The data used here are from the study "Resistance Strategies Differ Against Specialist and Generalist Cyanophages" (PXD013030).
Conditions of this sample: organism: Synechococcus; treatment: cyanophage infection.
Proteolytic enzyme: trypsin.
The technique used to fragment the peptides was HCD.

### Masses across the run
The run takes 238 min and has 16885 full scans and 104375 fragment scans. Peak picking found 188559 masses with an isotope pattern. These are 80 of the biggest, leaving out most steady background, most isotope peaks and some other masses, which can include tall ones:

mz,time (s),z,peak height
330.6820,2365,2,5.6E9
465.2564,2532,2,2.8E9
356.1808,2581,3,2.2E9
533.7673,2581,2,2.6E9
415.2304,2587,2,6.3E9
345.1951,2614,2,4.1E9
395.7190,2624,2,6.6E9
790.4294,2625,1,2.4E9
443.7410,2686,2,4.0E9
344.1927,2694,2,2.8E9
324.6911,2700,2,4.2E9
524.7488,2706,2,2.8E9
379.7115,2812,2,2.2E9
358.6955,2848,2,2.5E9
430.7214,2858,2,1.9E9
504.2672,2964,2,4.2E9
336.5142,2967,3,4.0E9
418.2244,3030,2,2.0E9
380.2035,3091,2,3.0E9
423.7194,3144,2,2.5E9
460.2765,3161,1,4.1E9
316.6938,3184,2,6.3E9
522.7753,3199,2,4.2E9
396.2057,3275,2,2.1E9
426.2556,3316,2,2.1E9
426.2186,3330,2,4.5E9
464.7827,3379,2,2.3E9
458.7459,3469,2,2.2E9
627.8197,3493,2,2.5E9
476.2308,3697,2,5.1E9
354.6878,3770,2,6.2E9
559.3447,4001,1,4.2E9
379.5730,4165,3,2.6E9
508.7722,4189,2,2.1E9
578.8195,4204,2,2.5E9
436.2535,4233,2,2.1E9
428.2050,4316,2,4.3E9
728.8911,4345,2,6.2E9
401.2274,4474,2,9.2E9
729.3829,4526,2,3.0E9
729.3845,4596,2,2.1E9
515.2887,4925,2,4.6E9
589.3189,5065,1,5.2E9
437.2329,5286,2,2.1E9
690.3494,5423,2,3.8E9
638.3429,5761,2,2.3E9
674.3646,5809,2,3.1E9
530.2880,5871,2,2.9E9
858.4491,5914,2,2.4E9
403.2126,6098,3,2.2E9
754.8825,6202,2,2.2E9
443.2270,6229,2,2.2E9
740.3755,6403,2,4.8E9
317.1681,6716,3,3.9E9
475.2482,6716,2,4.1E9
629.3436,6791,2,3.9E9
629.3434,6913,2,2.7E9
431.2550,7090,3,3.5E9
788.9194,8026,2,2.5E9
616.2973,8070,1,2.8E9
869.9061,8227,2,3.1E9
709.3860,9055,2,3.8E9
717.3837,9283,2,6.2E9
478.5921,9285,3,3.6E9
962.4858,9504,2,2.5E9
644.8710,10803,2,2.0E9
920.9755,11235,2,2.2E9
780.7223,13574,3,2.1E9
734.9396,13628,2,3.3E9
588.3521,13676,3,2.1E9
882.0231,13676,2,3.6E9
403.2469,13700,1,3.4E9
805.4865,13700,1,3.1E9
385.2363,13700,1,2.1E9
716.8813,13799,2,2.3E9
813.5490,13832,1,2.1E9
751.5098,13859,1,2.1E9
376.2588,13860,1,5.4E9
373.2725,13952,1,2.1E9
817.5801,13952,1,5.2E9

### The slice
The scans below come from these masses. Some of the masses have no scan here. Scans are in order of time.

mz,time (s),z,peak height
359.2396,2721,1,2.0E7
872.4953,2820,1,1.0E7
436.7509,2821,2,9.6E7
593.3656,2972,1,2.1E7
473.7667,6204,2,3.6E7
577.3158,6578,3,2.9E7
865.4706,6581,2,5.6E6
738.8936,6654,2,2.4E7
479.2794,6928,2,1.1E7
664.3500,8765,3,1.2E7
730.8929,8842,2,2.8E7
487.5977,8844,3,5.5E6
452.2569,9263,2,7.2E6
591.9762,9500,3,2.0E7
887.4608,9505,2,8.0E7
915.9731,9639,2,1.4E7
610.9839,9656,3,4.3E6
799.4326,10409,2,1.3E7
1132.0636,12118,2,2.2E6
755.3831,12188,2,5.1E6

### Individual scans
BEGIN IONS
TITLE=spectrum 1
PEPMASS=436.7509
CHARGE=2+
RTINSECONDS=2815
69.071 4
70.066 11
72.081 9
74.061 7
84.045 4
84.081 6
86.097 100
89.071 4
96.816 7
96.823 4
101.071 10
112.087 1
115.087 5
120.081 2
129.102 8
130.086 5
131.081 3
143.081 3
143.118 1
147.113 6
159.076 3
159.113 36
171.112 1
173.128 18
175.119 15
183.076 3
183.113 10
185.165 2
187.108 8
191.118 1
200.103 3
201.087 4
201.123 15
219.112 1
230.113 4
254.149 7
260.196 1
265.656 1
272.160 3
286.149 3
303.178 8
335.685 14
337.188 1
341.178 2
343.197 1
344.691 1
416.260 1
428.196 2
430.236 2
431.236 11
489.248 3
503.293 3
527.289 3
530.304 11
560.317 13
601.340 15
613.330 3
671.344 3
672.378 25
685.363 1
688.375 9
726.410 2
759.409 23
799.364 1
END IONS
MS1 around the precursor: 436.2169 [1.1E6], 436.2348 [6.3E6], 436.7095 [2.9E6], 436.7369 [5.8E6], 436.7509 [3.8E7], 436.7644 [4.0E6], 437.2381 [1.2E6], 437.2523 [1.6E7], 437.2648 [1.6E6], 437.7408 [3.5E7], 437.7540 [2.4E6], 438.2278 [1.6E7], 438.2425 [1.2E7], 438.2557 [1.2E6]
Assignment: ISAAVQQR
Reliability: almost certain
Peak assignments: y1 (175.119), y2 (303.178), y3 (431.236), y4 (530.304), y4++ (265.656), y5 (601.340), y6 (672.378), y7 (759.409), b2 (201.123), b3 (272.160), b4 (343.197), y2-NH3 (286.149), b2-H2O (183.113), b3-H2O (254.149), a2 (173.128), int AA-CO (115.087), int SA-CO (131.081), int AA (143.081), int AV-CO (143.118), int SA (159.076), int AV (171.112), int SAA (230.113), imm V (72.081), imm Q-NH3 (84.045), imm L/I (86.097), imm Q (101.071), imm R-NH3 (112.087)

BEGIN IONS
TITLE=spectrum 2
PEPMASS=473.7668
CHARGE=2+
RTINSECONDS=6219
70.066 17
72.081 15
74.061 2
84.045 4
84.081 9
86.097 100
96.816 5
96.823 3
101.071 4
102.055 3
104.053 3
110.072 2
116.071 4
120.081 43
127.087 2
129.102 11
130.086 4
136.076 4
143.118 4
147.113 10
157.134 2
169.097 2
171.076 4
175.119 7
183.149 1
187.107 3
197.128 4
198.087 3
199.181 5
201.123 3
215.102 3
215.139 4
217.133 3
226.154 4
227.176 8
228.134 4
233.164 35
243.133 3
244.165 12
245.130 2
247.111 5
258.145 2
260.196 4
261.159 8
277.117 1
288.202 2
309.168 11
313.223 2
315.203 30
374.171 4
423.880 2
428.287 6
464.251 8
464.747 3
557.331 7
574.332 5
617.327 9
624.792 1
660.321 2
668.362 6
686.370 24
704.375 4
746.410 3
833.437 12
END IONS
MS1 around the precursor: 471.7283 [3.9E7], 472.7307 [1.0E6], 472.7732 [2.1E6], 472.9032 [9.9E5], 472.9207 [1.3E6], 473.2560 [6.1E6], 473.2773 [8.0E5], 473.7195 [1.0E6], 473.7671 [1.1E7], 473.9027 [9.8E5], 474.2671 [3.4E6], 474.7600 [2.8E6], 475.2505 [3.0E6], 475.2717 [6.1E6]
Assignment: LFEELPAK
Reliability: highly likely
Peak assignments: y1 (147.113), y3 (315.203), y4 (428.287), y5 (557.331), y6 (686.370), y7 (833.437), b2 (261.159), y1-H2O (129.102), y1-NH3 (130.086), y2-NH3 (201.123), y6-H2O (668.362), a2 (233.164), int PA (169.097), int EL-CO (215.139), int EL (243.133), int FE (277.117), imm P (70.066), imm E-H2O (84.045), imm K-NH3 (84.081), imm L/I (86.097), imm E (102.055), imm F (120.081)

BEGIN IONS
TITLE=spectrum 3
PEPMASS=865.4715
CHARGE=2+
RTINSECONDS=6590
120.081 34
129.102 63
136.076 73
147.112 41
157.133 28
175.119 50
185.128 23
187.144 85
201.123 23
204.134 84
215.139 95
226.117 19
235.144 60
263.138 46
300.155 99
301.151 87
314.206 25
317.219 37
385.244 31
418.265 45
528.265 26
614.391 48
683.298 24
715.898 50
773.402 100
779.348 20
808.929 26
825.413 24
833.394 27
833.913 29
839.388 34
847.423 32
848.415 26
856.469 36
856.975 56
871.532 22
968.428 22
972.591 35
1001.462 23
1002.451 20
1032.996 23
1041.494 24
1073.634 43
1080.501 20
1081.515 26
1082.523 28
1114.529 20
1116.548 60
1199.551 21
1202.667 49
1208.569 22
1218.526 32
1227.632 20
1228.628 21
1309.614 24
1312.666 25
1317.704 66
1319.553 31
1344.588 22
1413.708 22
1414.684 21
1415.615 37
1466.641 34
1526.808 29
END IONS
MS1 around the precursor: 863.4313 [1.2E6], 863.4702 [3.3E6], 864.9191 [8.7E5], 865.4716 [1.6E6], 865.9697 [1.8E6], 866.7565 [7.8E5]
Assignment: LADLDETTTRPVTLGK
Reliability: almost certain
Peak assignments: y1 (147.112), y2 (204.134), y3 (317.219), y4 (418.265), y6 (614.391), y8 (871.532), y9 (972.591), y10 (1073.634), y11 (1202.667), y12 (1317.704), y13++ (715.898), y14++ (773.402), y15++ (808.929), b2 (185.128), b3 (300.155), b5 (528.265), b10 (1116.548), b12 (1312.666), b13 (1413.708), b14 (1526.808), y1-H2O (129.102), a2 (157.133), prec-H2O++ (856.469), int TL-CO (187.144), int VT (201.123), int TL (215.139), int VTL (314.206), prec-H2O++ iso1 (856.975)

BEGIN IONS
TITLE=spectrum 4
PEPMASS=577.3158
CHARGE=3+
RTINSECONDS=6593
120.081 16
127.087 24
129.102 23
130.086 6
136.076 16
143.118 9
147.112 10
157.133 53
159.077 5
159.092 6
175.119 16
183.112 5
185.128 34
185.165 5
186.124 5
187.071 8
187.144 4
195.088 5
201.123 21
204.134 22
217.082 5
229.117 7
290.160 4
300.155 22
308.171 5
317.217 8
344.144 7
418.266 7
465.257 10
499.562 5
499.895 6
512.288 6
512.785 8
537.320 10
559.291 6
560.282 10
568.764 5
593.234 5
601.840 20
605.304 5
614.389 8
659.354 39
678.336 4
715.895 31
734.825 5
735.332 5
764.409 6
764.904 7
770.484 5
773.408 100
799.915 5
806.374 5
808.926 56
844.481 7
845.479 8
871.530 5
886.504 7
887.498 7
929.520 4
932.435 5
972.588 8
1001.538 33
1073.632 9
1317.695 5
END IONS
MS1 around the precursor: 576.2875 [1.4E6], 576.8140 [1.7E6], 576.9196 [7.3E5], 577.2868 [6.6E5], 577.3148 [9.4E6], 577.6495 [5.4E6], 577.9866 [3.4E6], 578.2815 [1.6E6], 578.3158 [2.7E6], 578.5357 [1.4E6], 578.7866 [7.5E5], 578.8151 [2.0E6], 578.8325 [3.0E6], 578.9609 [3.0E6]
The same neutral mass as scan 3, in a different charge state and at about the same time. The peaks in common include scan 3's y6, y8, y9, y10, y12, y13++, y14++ and y15++.
Assignment: LADLDETTTRPVTLGK
Reliability: almost certain
Peak assignments: y1 (147.112), y2 (204.134), y3 (317.217), y4 (418.266), y6 (614.389), y7 (770.484), y8 (871.530), y9 (972.588), y10 (1073.632), y10++ (537.320), y11++ (601.840), y12 (1317.695), y12++ (659.354), y13++ (715.895), y14++ (773.408), y15++ (808.926), b2 (185.128), b3 (300.155), y1-H2O (129.102), y1-NH3 (130.086), y2-H2O (186.124), y4-NH3++ (201.123), y14-H2O++ (764.409), y14-NH3++ (764.904), y15-H2O++ (799.915), a2 (157.133), int AD-CO (159.077), int AD (187.071), int DL (229.117), int DLD (344.144)

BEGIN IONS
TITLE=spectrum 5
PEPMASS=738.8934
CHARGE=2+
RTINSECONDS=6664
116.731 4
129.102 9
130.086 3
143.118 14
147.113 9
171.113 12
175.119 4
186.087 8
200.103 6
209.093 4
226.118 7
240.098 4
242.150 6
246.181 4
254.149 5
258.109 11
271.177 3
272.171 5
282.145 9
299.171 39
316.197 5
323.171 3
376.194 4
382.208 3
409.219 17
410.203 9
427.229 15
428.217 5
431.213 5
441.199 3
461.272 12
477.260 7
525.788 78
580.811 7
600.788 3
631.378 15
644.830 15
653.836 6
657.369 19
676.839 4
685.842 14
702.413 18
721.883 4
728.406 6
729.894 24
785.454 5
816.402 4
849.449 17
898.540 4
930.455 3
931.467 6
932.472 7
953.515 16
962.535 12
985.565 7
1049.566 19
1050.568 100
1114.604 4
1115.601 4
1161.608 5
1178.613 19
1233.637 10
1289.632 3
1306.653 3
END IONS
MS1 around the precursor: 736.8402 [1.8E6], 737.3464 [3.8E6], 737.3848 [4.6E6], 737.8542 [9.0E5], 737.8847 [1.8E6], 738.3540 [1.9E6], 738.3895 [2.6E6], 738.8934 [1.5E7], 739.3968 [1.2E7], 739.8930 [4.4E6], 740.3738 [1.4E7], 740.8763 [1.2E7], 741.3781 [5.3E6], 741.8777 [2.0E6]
Assignment: VAQESLM(+15.99)AGLSQVK
Reliability: almost certain
Peak assignments: y1 (147.113), y2 (246.181), y4 (461.272), y6 (631.378), y7 (702.413), y8 (849.449), y9 (962.535), y10 (1049.566), y11 (1178.613), y12++ (653.836), b2 (171.113), b3 (299.171), b4 (428.217), y1-H2O (129.102), y1-NH3 (130.086), y8-CH4SO (785.454), y9-CH4SO (898.540), y10-CH4SO (985.565), y11-CH4SO (1114.604), y12-NH3 (1289.632), y12-H2O++ (644.830), b3-NH3 (282.145), b4-H2O (410.203), a2 (143.118), a3 (271.177), int AGL (242.150), y11-CH4SO iso1 (1115.601)

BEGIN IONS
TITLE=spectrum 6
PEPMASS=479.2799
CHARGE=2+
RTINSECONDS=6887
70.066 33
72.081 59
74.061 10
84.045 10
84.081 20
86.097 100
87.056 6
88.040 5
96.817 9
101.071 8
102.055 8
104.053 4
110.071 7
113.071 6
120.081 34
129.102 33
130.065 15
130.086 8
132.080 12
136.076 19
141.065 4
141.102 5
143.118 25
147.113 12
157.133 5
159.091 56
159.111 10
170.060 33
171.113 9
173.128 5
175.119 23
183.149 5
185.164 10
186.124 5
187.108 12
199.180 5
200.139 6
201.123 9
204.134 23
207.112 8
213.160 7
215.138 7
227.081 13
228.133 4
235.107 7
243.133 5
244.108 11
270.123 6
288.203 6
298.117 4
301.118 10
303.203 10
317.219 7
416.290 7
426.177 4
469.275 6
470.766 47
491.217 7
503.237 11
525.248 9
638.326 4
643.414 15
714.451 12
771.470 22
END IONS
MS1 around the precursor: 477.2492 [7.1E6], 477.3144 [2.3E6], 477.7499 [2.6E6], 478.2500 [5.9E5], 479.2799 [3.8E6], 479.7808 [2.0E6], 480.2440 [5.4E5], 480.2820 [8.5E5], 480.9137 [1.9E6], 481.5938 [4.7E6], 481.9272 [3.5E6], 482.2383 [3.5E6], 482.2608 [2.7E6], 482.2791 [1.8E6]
Assignment: WGAGAVLVGK
Reliability: almost certain
Peak assignments: y1 (147.113), y2 (204.134), y3 (303.203), y4 (416.290), y7 (643.414), y8 (714.451), y9 (771.470), b2 (244.108), y1-H2O (129.102), y1-NH3 (130.086), y2-H2O (186.124), y2-NH3 (187.108), prec-NH3++ (470.766), int AV-CO (143.118), int AV (171.113), int VL-CO (185.164), int VL (213.160), int GAV (228.133), imm V (72.081), imm K-NH3 (84.081), imm L/I (86.097), imm W (159.091)

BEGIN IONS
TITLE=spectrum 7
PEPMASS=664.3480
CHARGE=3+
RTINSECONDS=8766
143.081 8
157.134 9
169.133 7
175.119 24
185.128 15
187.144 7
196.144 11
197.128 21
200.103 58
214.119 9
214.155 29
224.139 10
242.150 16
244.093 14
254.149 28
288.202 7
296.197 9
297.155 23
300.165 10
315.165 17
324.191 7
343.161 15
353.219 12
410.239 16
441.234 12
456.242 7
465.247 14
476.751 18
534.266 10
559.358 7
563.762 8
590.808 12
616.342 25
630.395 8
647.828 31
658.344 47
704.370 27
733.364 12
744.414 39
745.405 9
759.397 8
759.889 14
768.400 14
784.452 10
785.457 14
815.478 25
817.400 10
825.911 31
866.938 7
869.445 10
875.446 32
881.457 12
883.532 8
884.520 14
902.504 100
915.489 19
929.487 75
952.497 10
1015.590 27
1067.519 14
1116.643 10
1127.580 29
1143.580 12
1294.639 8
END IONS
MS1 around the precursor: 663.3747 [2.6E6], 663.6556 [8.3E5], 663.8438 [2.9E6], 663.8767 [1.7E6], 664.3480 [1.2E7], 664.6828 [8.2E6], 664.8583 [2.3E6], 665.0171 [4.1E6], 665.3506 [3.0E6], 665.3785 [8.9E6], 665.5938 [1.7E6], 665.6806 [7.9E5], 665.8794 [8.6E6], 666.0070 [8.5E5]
Assignment: QLVDQLNLDAHQGEAAIR
Reliability: almost certain
Peak assignments: y1 (175.119), y2 (288.202), y6 (616.342), y8 (881.457), y8++ (441.234), y9 (952.497), y9++ (476.751), y10 (1067.519), y10++ (534.266), y11++ (590.808), y12 (1294.639), y12++ (647.828), y13++ (704.370), y14++ (768.400), y15++ (825.911), y16++ (875.446), b2 (242.150), b4 (456.242), y14-H2O++ (759.397), y14-NH3++ (759.889), y15-NH3++ (817.400), y16-NH3++ (866.938), b2-H2O (224.139), b3-NH3 (324.191), a2 (214.155), prec-H2O+++ (658.344), int AA (143.081), int AI-CO (157.134), int AI (185.128), int DQ (244.093), int VDQ (343.161)

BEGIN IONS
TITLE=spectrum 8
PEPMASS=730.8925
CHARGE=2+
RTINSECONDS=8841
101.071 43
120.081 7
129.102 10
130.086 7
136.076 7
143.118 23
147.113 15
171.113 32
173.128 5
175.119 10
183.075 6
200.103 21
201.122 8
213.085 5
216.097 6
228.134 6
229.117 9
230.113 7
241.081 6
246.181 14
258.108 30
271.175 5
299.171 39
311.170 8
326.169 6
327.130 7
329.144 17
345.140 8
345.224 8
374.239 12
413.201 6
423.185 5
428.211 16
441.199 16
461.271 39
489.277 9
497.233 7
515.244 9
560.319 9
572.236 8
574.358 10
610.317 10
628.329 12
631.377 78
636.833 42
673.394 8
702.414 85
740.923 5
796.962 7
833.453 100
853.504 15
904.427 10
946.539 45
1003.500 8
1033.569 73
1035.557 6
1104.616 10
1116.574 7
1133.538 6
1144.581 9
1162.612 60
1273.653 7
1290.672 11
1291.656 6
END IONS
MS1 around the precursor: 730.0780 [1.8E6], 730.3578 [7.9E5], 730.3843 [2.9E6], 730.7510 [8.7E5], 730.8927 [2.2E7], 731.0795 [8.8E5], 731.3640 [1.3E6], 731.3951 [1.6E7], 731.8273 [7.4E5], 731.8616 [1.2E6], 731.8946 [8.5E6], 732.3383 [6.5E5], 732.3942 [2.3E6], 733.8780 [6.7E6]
Relative to scan 5, this peptide measures about 16.00 Da lighter. The peaks in common include that scan's b2, b3, b4, y1, y2, y4, y6 and y7. Shifted by that mass: scan 5's y8 to 833.453, y9 to 946.539, y10 to 1033.569, y11 to 1162.612.
Assignment: VAQESLMAGLSQVK
Reliability: almost certain
Peak assignments: y1 (147.113), y2 (246.181), y3 (374.239), y4 (461.271), y5 (574.358), y6 (631.377), y7 (702.414), y8 (833.453), y9 (946.539), y10 (1033.569), y11 (1162.612), y12 (1290.672), b2 (171.113), b3 (299.171), b4 (428.211), b5 (515.244), b6 (628.329), y1-H2O (129.102), y1-NH3 (130.086), y12-NH3 (1273.653), y12-H2O++ (636.833), b5-H2O (497.233), b6-H2O (610.317), a2 (143.118), a3 (271.175), int SL-CO (173.128), int AQ (200.103), int SL (201.122), int SQ (216.097), int QV (228.134), int QE-CO (230.113), int QE (258.108), int QES-H2O (327.130), int AQE (329.144), int QES (345.140), imm Q (101.071)

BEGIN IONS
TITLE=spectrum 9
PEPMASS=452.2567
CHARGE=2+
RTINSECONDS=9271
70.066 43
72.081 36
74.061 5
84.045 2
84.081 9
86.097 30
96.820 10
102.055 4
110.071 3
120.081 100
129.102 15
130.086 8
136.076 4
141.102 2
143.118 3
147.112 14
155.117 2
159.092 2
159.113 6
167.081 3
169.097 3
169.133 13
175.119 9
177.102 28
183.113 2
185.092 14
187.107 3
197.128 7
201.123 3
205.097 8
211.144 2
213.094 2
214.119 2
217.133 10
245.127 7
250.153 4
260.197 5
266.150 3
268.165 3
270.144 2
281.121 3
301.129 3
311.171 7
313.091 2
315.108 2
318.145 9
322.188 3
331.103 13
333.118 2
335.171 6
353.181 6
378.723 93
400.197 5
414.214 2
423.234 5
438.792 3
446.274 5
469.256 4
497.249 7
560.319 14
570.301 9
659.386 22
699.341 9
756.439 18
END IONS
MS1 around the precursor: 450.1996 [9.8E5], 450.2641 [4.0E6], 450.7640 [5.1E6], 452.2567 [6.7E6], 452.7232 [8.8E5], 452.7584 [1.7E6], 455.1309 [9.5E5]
Assignment: FPVNWLK
Reliability: almost certain
Peak assignments: y1 (147.112), y2 (260.197), y3 (446.274), y4 (560.319), y5 (659.386), y6 (756.439), y6++ (378.723), b2 (245.127), y1-H2O (129.102), y1-NH3 (130.086), a2 (217.133), int PV-CO (169.133), int PV (197.128), int VN (214.119), int NW (301.129), int PVN (311.171), int VNW (400.197), int NWL (414.214), int PVNW (497.249), imm P (70.066), imm V (72.081), imm K-NH3 (84.081), imm L/I (86.097), imm F (120.081), imm W (159.092)

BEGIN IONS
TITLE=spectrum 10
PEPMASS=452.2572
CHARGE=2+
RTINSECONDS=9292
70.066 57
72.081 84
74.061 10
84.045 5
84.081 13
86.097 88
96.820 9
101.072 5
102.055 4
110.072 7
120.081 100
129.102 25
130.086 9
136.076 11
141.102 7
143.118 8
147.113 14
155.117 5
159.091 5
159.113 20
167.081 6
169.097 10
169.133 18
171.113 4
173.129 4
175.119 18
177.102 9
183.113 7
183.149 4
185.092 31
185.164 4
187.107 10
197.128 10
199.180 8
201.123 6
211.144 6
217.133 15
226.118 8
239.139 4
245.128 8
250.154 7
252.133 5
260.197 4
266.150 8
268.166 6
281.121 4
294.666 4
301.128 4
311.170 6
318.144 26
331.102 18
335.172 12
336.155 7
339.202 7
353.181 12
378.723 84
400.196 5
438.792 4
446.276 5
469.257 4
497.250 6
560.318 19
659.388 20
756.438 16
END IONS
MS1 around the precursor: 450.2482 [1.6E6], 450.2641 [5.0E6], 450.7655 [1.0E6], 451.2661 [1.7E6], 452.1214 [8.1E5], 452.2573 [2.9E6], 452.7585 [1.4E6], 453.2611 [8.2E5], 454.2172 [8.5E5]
The same precursor as scan 9 and at about the same time. The peaks in common include that scan's b2, y1, y2, y3, y4, y5, y6 and y6++.
Assignment: FPVNWLK
Reliability: almost certain
Peak assignments: y1 (147.113), y2 (260.197), y3 (446.276), y4 (560.318), y5 (659.388), y6 (756.438), y6++ (378.723), b2 (245.128), y1-H2O (129.102), y1-NH3 (130.086), a2 (217.133), int PV-CO (169.133), int PV (197.128), int NW (301.128), int PVN (311.170), int VNW (400.196), int PVNW (497.250), imm P (70.066), imm V (72.081), imm K-NH3 (84.081), imm L/I (86.097), imm F (120.081), imm W (159.091)

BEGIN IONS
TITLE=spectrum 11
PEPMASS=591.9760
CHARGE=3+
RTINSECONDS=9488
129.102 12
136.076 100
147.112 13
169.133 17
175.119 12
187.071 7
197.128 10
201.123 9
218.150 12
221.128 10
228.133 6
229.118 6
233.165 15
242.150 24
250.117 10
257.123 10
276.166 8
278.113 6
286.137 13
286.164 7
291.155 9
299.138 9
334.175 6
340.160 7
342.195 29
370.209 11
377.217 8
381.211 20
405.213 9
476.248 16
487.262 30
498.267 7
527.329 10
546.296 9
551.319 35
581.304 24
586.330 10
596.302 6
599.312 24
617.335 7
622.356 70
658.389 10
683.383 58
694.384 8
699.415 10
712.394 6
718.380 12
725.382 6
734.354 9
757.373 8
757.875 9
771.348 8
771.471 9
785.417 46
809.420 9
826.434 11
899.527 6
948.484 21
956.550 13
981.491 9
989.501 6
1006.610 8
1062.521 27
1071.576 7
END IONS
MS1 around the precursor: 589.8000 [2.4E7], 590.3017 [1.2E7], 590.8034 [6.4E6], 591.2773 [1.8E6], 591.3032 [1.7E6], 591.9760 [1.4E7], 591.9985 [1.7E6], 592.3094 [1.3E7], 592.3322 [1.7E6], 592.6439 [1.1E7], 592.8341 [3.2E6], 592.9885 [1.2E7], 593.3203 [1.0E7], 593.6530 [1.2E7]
Assignment: IQQQTINYYAGLYAK
Reliability: almost certain
Peak assignments: y1 (147.112), y2 (218.150), y3 (381.211), y5 (551.319), y5++ (276.166), y6 (622.356), y7 (785.417), y8 (948.484), y9 (1062.521), b2 (242.150), b3 (370.209), b4 (498.267), b5 (599.312), b6 (712.394), b7 (826.434), b8 (989.501), y1-H2O (129.102), y2-NH3 (201.123), y13-H2O++ (757.875), b5-H2O (581.304), b6-H2O (694.384), b7-NH3 (809.420), int IN (228.133), int NY-CO (250.117), int QQ (257.123), int NY (278.113), int GLY (334.175), int YAGL (405.213), imm Y (136.076)

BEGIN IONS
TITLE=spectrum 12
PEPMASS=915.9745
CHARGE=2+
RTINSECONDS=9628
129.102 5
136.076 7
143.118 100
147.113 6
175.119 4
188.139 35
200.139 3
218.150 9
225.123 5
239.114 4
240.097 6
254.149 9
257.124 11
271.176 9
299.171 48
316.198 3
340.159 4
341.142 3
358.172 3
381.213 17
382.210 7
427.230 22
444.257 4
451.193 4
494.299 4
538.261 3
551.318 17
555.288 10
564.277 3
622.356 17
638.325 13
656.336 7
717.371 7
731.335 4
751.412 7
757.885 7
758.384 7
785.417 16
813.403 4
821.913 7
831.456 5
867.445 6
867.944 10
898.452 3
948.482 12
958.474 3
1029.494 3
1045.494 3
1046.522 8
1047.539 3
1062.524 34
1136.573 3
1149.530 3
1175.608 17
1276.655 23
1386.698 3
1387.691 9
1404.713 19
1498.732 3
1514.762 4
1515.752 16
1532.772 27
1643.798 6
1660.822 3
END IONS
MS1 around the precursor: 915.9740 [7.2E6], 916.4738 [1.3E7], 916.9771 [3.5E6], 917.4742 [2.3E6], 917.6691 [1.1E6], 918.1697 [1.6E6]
Relative to scan 11, the neutral mass is about 57.03 Da heavier. Recurring here: scan 11's y1, y2, y3, y5, y6, y7, y8 and y9. Moved by the same mass: scan 11's b2 to 299.171, b3 to 427.230, b4 to 555.288, b5 to 656.336, b8 to 1046.522.
Assignment: (+57.02)-IQQQTINYYAGLYAK
Reliability: about even
Peak assignments: y1 (147.113), y2 (218.150), y3 (381.213), y4 (494.299), y5 (551.318), y6 (622.356), y7 (785.417), y8 (948.482), y9 (1062.524), y10 (1175.608), y11 (1276.655), y12 (1404.713), y13 (1532.772), y14 (1660.822), b2 (299.171), b3 (427.230), b4 (555.288), b5 (656.336), b8 (1046.522), y1-H2O (129.102), y2-H2O (200.139), y9-NH3 (1045.494), y12-H2O (1386.698), y12-NH3 (1387.691), y13-H2O (1514.762), y13-NH3 (1515.752), y13-H2O++ (757.885), y13-NH3++ (758.384), y14-NH3 (1643.798), y14-H2O++ (821.913), b4-NH3 (538.261), b5-H2O (638.325), b6-H2O (751.412), b8-NH3 (1029.494), a1 (143.118), a2 (271.176), int QQ (257.124), int QQT-H2O (340.159), int QQT (358.172), imm Y (136.076)

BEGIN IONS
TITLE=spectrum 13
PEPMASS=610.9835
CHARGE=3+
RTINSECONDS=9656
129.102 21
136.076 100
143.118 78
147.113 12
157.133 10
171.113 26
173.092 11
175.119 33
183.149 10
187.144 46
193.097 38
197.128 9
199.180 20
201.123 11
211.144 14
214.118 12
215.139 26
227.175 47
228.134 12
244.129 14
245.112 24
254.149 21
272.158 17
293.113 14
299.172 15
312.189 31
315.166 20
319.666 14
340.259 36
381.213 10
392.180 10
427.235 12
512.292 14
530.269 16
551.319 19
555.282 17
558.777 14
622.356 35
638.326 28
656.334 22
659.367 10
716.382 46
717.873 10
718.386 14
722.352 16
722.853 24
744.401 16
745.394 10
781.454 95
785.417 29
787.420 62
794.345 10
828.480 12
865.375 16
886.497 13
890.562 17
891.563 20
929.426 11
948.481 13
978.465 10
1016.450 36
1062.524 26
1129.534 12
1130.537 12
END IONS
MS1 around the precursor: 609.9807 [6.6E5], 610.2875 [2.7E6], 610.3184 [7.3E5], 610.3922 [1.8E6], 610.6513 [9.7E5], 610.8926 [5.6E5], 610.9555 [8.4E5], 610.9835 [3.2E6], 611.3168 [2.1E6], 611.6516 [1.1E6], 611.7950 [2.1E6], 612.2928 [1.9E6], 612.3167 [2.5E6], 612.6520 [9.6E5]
Against scan 11, the neutral mass is about 57.02 Da heavier. The peaks in common include that scan's y1, y3, y5, y6, y7, y8 and y9. Moved by the same mass: scan 11's b2 to 299.172, b3 to 427.235, b4 to 555.282, b5 to 656.334.
Assignment: (+57.02)-IQQQTINYYAGLYAK
Reliability: highly likely
Peak assignments: y1 (147.113), y3 (381.213), y5 (551.319), y6 (622.356), y7 (785.417), y8 (948.481), y9 (1062.524), b1 (171.113), b2 (299.172), b3 (427.235), b4 (555.282), b5 (656.334), y1-H2O (129.102), y2-NH3 (201.123), b5-H2O (638.326), a1 (143.118), imm Y (136.076)

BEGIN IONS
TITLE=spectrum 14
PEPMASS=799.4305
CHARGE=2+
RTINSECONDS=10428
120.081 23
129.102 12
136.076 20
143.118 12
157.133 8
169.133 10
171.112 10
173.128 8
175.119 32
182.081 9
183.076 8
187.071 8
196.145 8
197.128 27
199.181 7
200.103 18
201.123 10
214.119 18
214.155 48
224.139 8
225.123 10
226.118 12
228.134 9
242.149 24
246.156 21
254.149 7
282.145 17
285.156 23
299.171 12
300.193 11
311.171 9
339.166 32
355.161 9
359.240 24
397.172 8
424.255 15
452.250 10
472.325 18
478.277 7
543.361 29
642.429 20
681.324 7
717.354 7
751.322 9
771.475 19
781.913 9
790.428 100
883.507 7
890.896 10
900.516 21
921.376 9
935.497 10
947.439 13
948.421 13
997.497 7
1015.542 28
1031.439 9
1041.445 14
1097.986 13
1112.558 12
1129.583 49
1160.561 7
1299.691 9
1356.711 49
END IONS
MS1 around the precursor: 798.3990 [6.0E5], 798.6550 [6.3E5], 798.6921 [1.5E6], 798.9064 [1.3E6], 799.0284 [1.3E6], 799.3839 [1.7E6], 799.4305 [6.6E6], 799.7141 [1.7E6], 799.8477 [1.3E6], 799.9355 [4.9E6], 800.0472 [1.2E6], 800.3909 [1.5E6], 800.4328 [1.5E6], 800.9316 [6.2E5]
Assignment: QLGGLNDEEVALLAR
Reliability: almost certain
Peak assignments: y1 (175.119), y2 (246.156), y3 (359.240), y4 (472.325), y5 (543.361), y6 (642.429), y7 (771.475), y8 (900.516), y9 (1015.542), y10 (1129.583), y12 (1299.691), y13 (1356.711), b2 (242.149), b3 (299.171), y10-NH3 (1112.558), b2-H2O (224.139), b2-NH3 (225.123), b3-NH3 (282.145), b4-NH3 (339.166), b5-NH3 (452.250), b7-NH3 (681.324), a2 (214.155), prec-H2O++ (790.428), int LG-CO (143.118), int LG (171.112), int LN (228.134), int GLN (285.156)

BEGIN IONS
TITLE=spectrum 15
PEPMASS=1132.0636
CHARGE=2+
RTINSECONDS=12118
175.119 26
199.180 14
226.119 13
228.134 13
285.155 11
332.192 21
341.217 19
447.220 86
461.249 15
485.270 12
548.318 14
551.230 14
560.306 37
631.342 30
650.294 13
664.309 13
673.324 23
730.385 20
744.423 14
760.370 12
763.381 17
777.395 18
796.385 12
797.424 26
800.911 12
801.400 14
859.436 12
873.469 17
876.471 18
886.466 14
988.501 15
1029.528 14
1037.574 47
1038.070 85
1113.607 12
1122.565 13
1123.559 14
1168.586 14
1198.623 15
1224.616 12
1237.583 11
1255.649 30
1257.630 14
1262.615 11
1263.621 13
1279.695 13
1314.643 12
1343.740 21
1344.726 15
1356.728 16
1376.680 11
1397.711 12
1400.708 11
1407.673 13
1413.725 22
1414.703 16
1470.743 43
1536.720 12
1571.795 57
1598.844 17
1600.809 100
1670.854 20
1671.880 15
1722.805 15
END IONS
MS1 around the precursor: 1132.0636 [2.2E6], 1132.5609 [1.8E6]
Assignment: YDVNGIPQLNLFNAEGDAVGR as its M+1 isotope
Reliability: less likely
Other possibilities: DGAFPNPGLDAVDQRLTAYSR (less likely)
Another sequence also explains some of the peaks.
Peak assignments, taking the likeliest candidate: y1 (175.119), y12 (1262.615), y15 (1600.809), y15++ (800.911), b13-H2O (1470.743), prec-H2O++ (1122.565), y12 iso1 (1263.621)

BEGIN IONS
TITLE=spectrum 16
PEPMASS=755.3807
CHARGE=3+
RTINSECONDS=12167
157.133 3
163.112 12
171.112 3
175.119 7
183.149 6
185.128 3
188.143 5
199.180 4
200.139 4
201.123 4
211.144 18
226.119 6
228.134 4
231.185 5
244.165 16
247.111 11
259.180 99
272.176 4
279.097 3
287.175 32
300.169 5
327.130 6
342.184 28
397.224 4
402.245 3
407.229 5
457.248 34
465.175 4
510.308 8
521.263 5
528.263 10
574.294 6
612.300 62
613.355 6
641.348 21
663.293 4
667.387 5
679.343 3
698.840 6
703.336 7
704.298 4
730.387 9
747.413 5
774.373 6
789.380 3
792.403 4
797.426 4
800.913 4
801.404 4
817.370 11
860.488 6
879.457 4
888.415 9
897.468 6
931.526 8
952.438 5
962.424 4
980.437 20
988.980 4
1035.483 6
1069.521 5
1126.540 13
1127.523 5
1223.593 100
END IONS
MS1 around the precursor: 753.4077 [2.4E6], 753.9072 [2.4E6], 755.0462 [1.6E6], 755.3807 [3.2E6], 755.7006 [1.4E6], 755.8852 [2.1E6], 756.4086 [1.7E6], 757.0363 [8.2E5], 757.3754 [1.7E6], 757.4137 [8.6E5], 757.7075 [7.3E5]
Assignment: YDVNGIPQLNLFNAEGDAVGR as its M+2 isotope
Reliability: about even
Other possibilities: YDVN(+0.98)GIPQLNLFNAEGDAVGR as its M+1 isotope (less likely)
The 1 Da shift has two readings: isotope or deamidation.
Peak assignments, taking the likeliest candidate: y1 (175.119), y4 (402.245), y6 (574.294), y7 (703.336), y8 (774.373), y9 (888.415), y10 (1035.483), y15++ (800.913), b2 (279.097), y13-H2O++ (679.343)

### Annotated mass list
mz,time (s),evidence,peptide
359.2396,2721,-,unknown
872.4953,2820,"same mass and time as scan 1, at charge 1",ISAAVQQR
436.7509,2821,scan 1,ISAAVQQR
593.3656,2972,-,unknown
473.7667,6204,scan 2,LFEELPAK
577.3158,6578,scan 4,LADLDETTTRPVTLGK
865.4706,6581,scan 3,LADLDETTTRPVTLGK
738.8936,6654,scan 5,VAQESLM(+15.99)AGLSQVK
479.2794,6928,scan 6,WGAGAVLVGK
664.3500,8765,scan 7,QLVDQLNLDAHQGEAAIR
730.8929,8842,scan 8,VAQESLMAGLSQVK
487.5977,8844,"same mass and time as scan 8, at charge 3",VAQESLMAGLSQVK
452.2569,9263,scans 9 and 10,FPVNWLK
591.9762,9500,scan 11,IQQQTINYYAGLYAK
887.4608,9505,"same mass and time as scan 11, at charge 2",IQQQTINYYAGLYAK
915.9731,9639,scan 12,(+57.02)-IQQQTINYYAGLYAK (uncertain)
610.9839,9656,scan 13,(+57.02)-IQQQTINYYAGLYAK
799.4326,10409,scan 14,QLGGLNDEEVALLAR
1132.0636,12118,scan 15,YDVNGIPQLNLFNAEGDAVGR as its M+1 isotope (only a guess)
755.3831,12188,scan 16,YDVNGIPQLNLFNAEGDAVGR as its M+2 isotope (uncertain)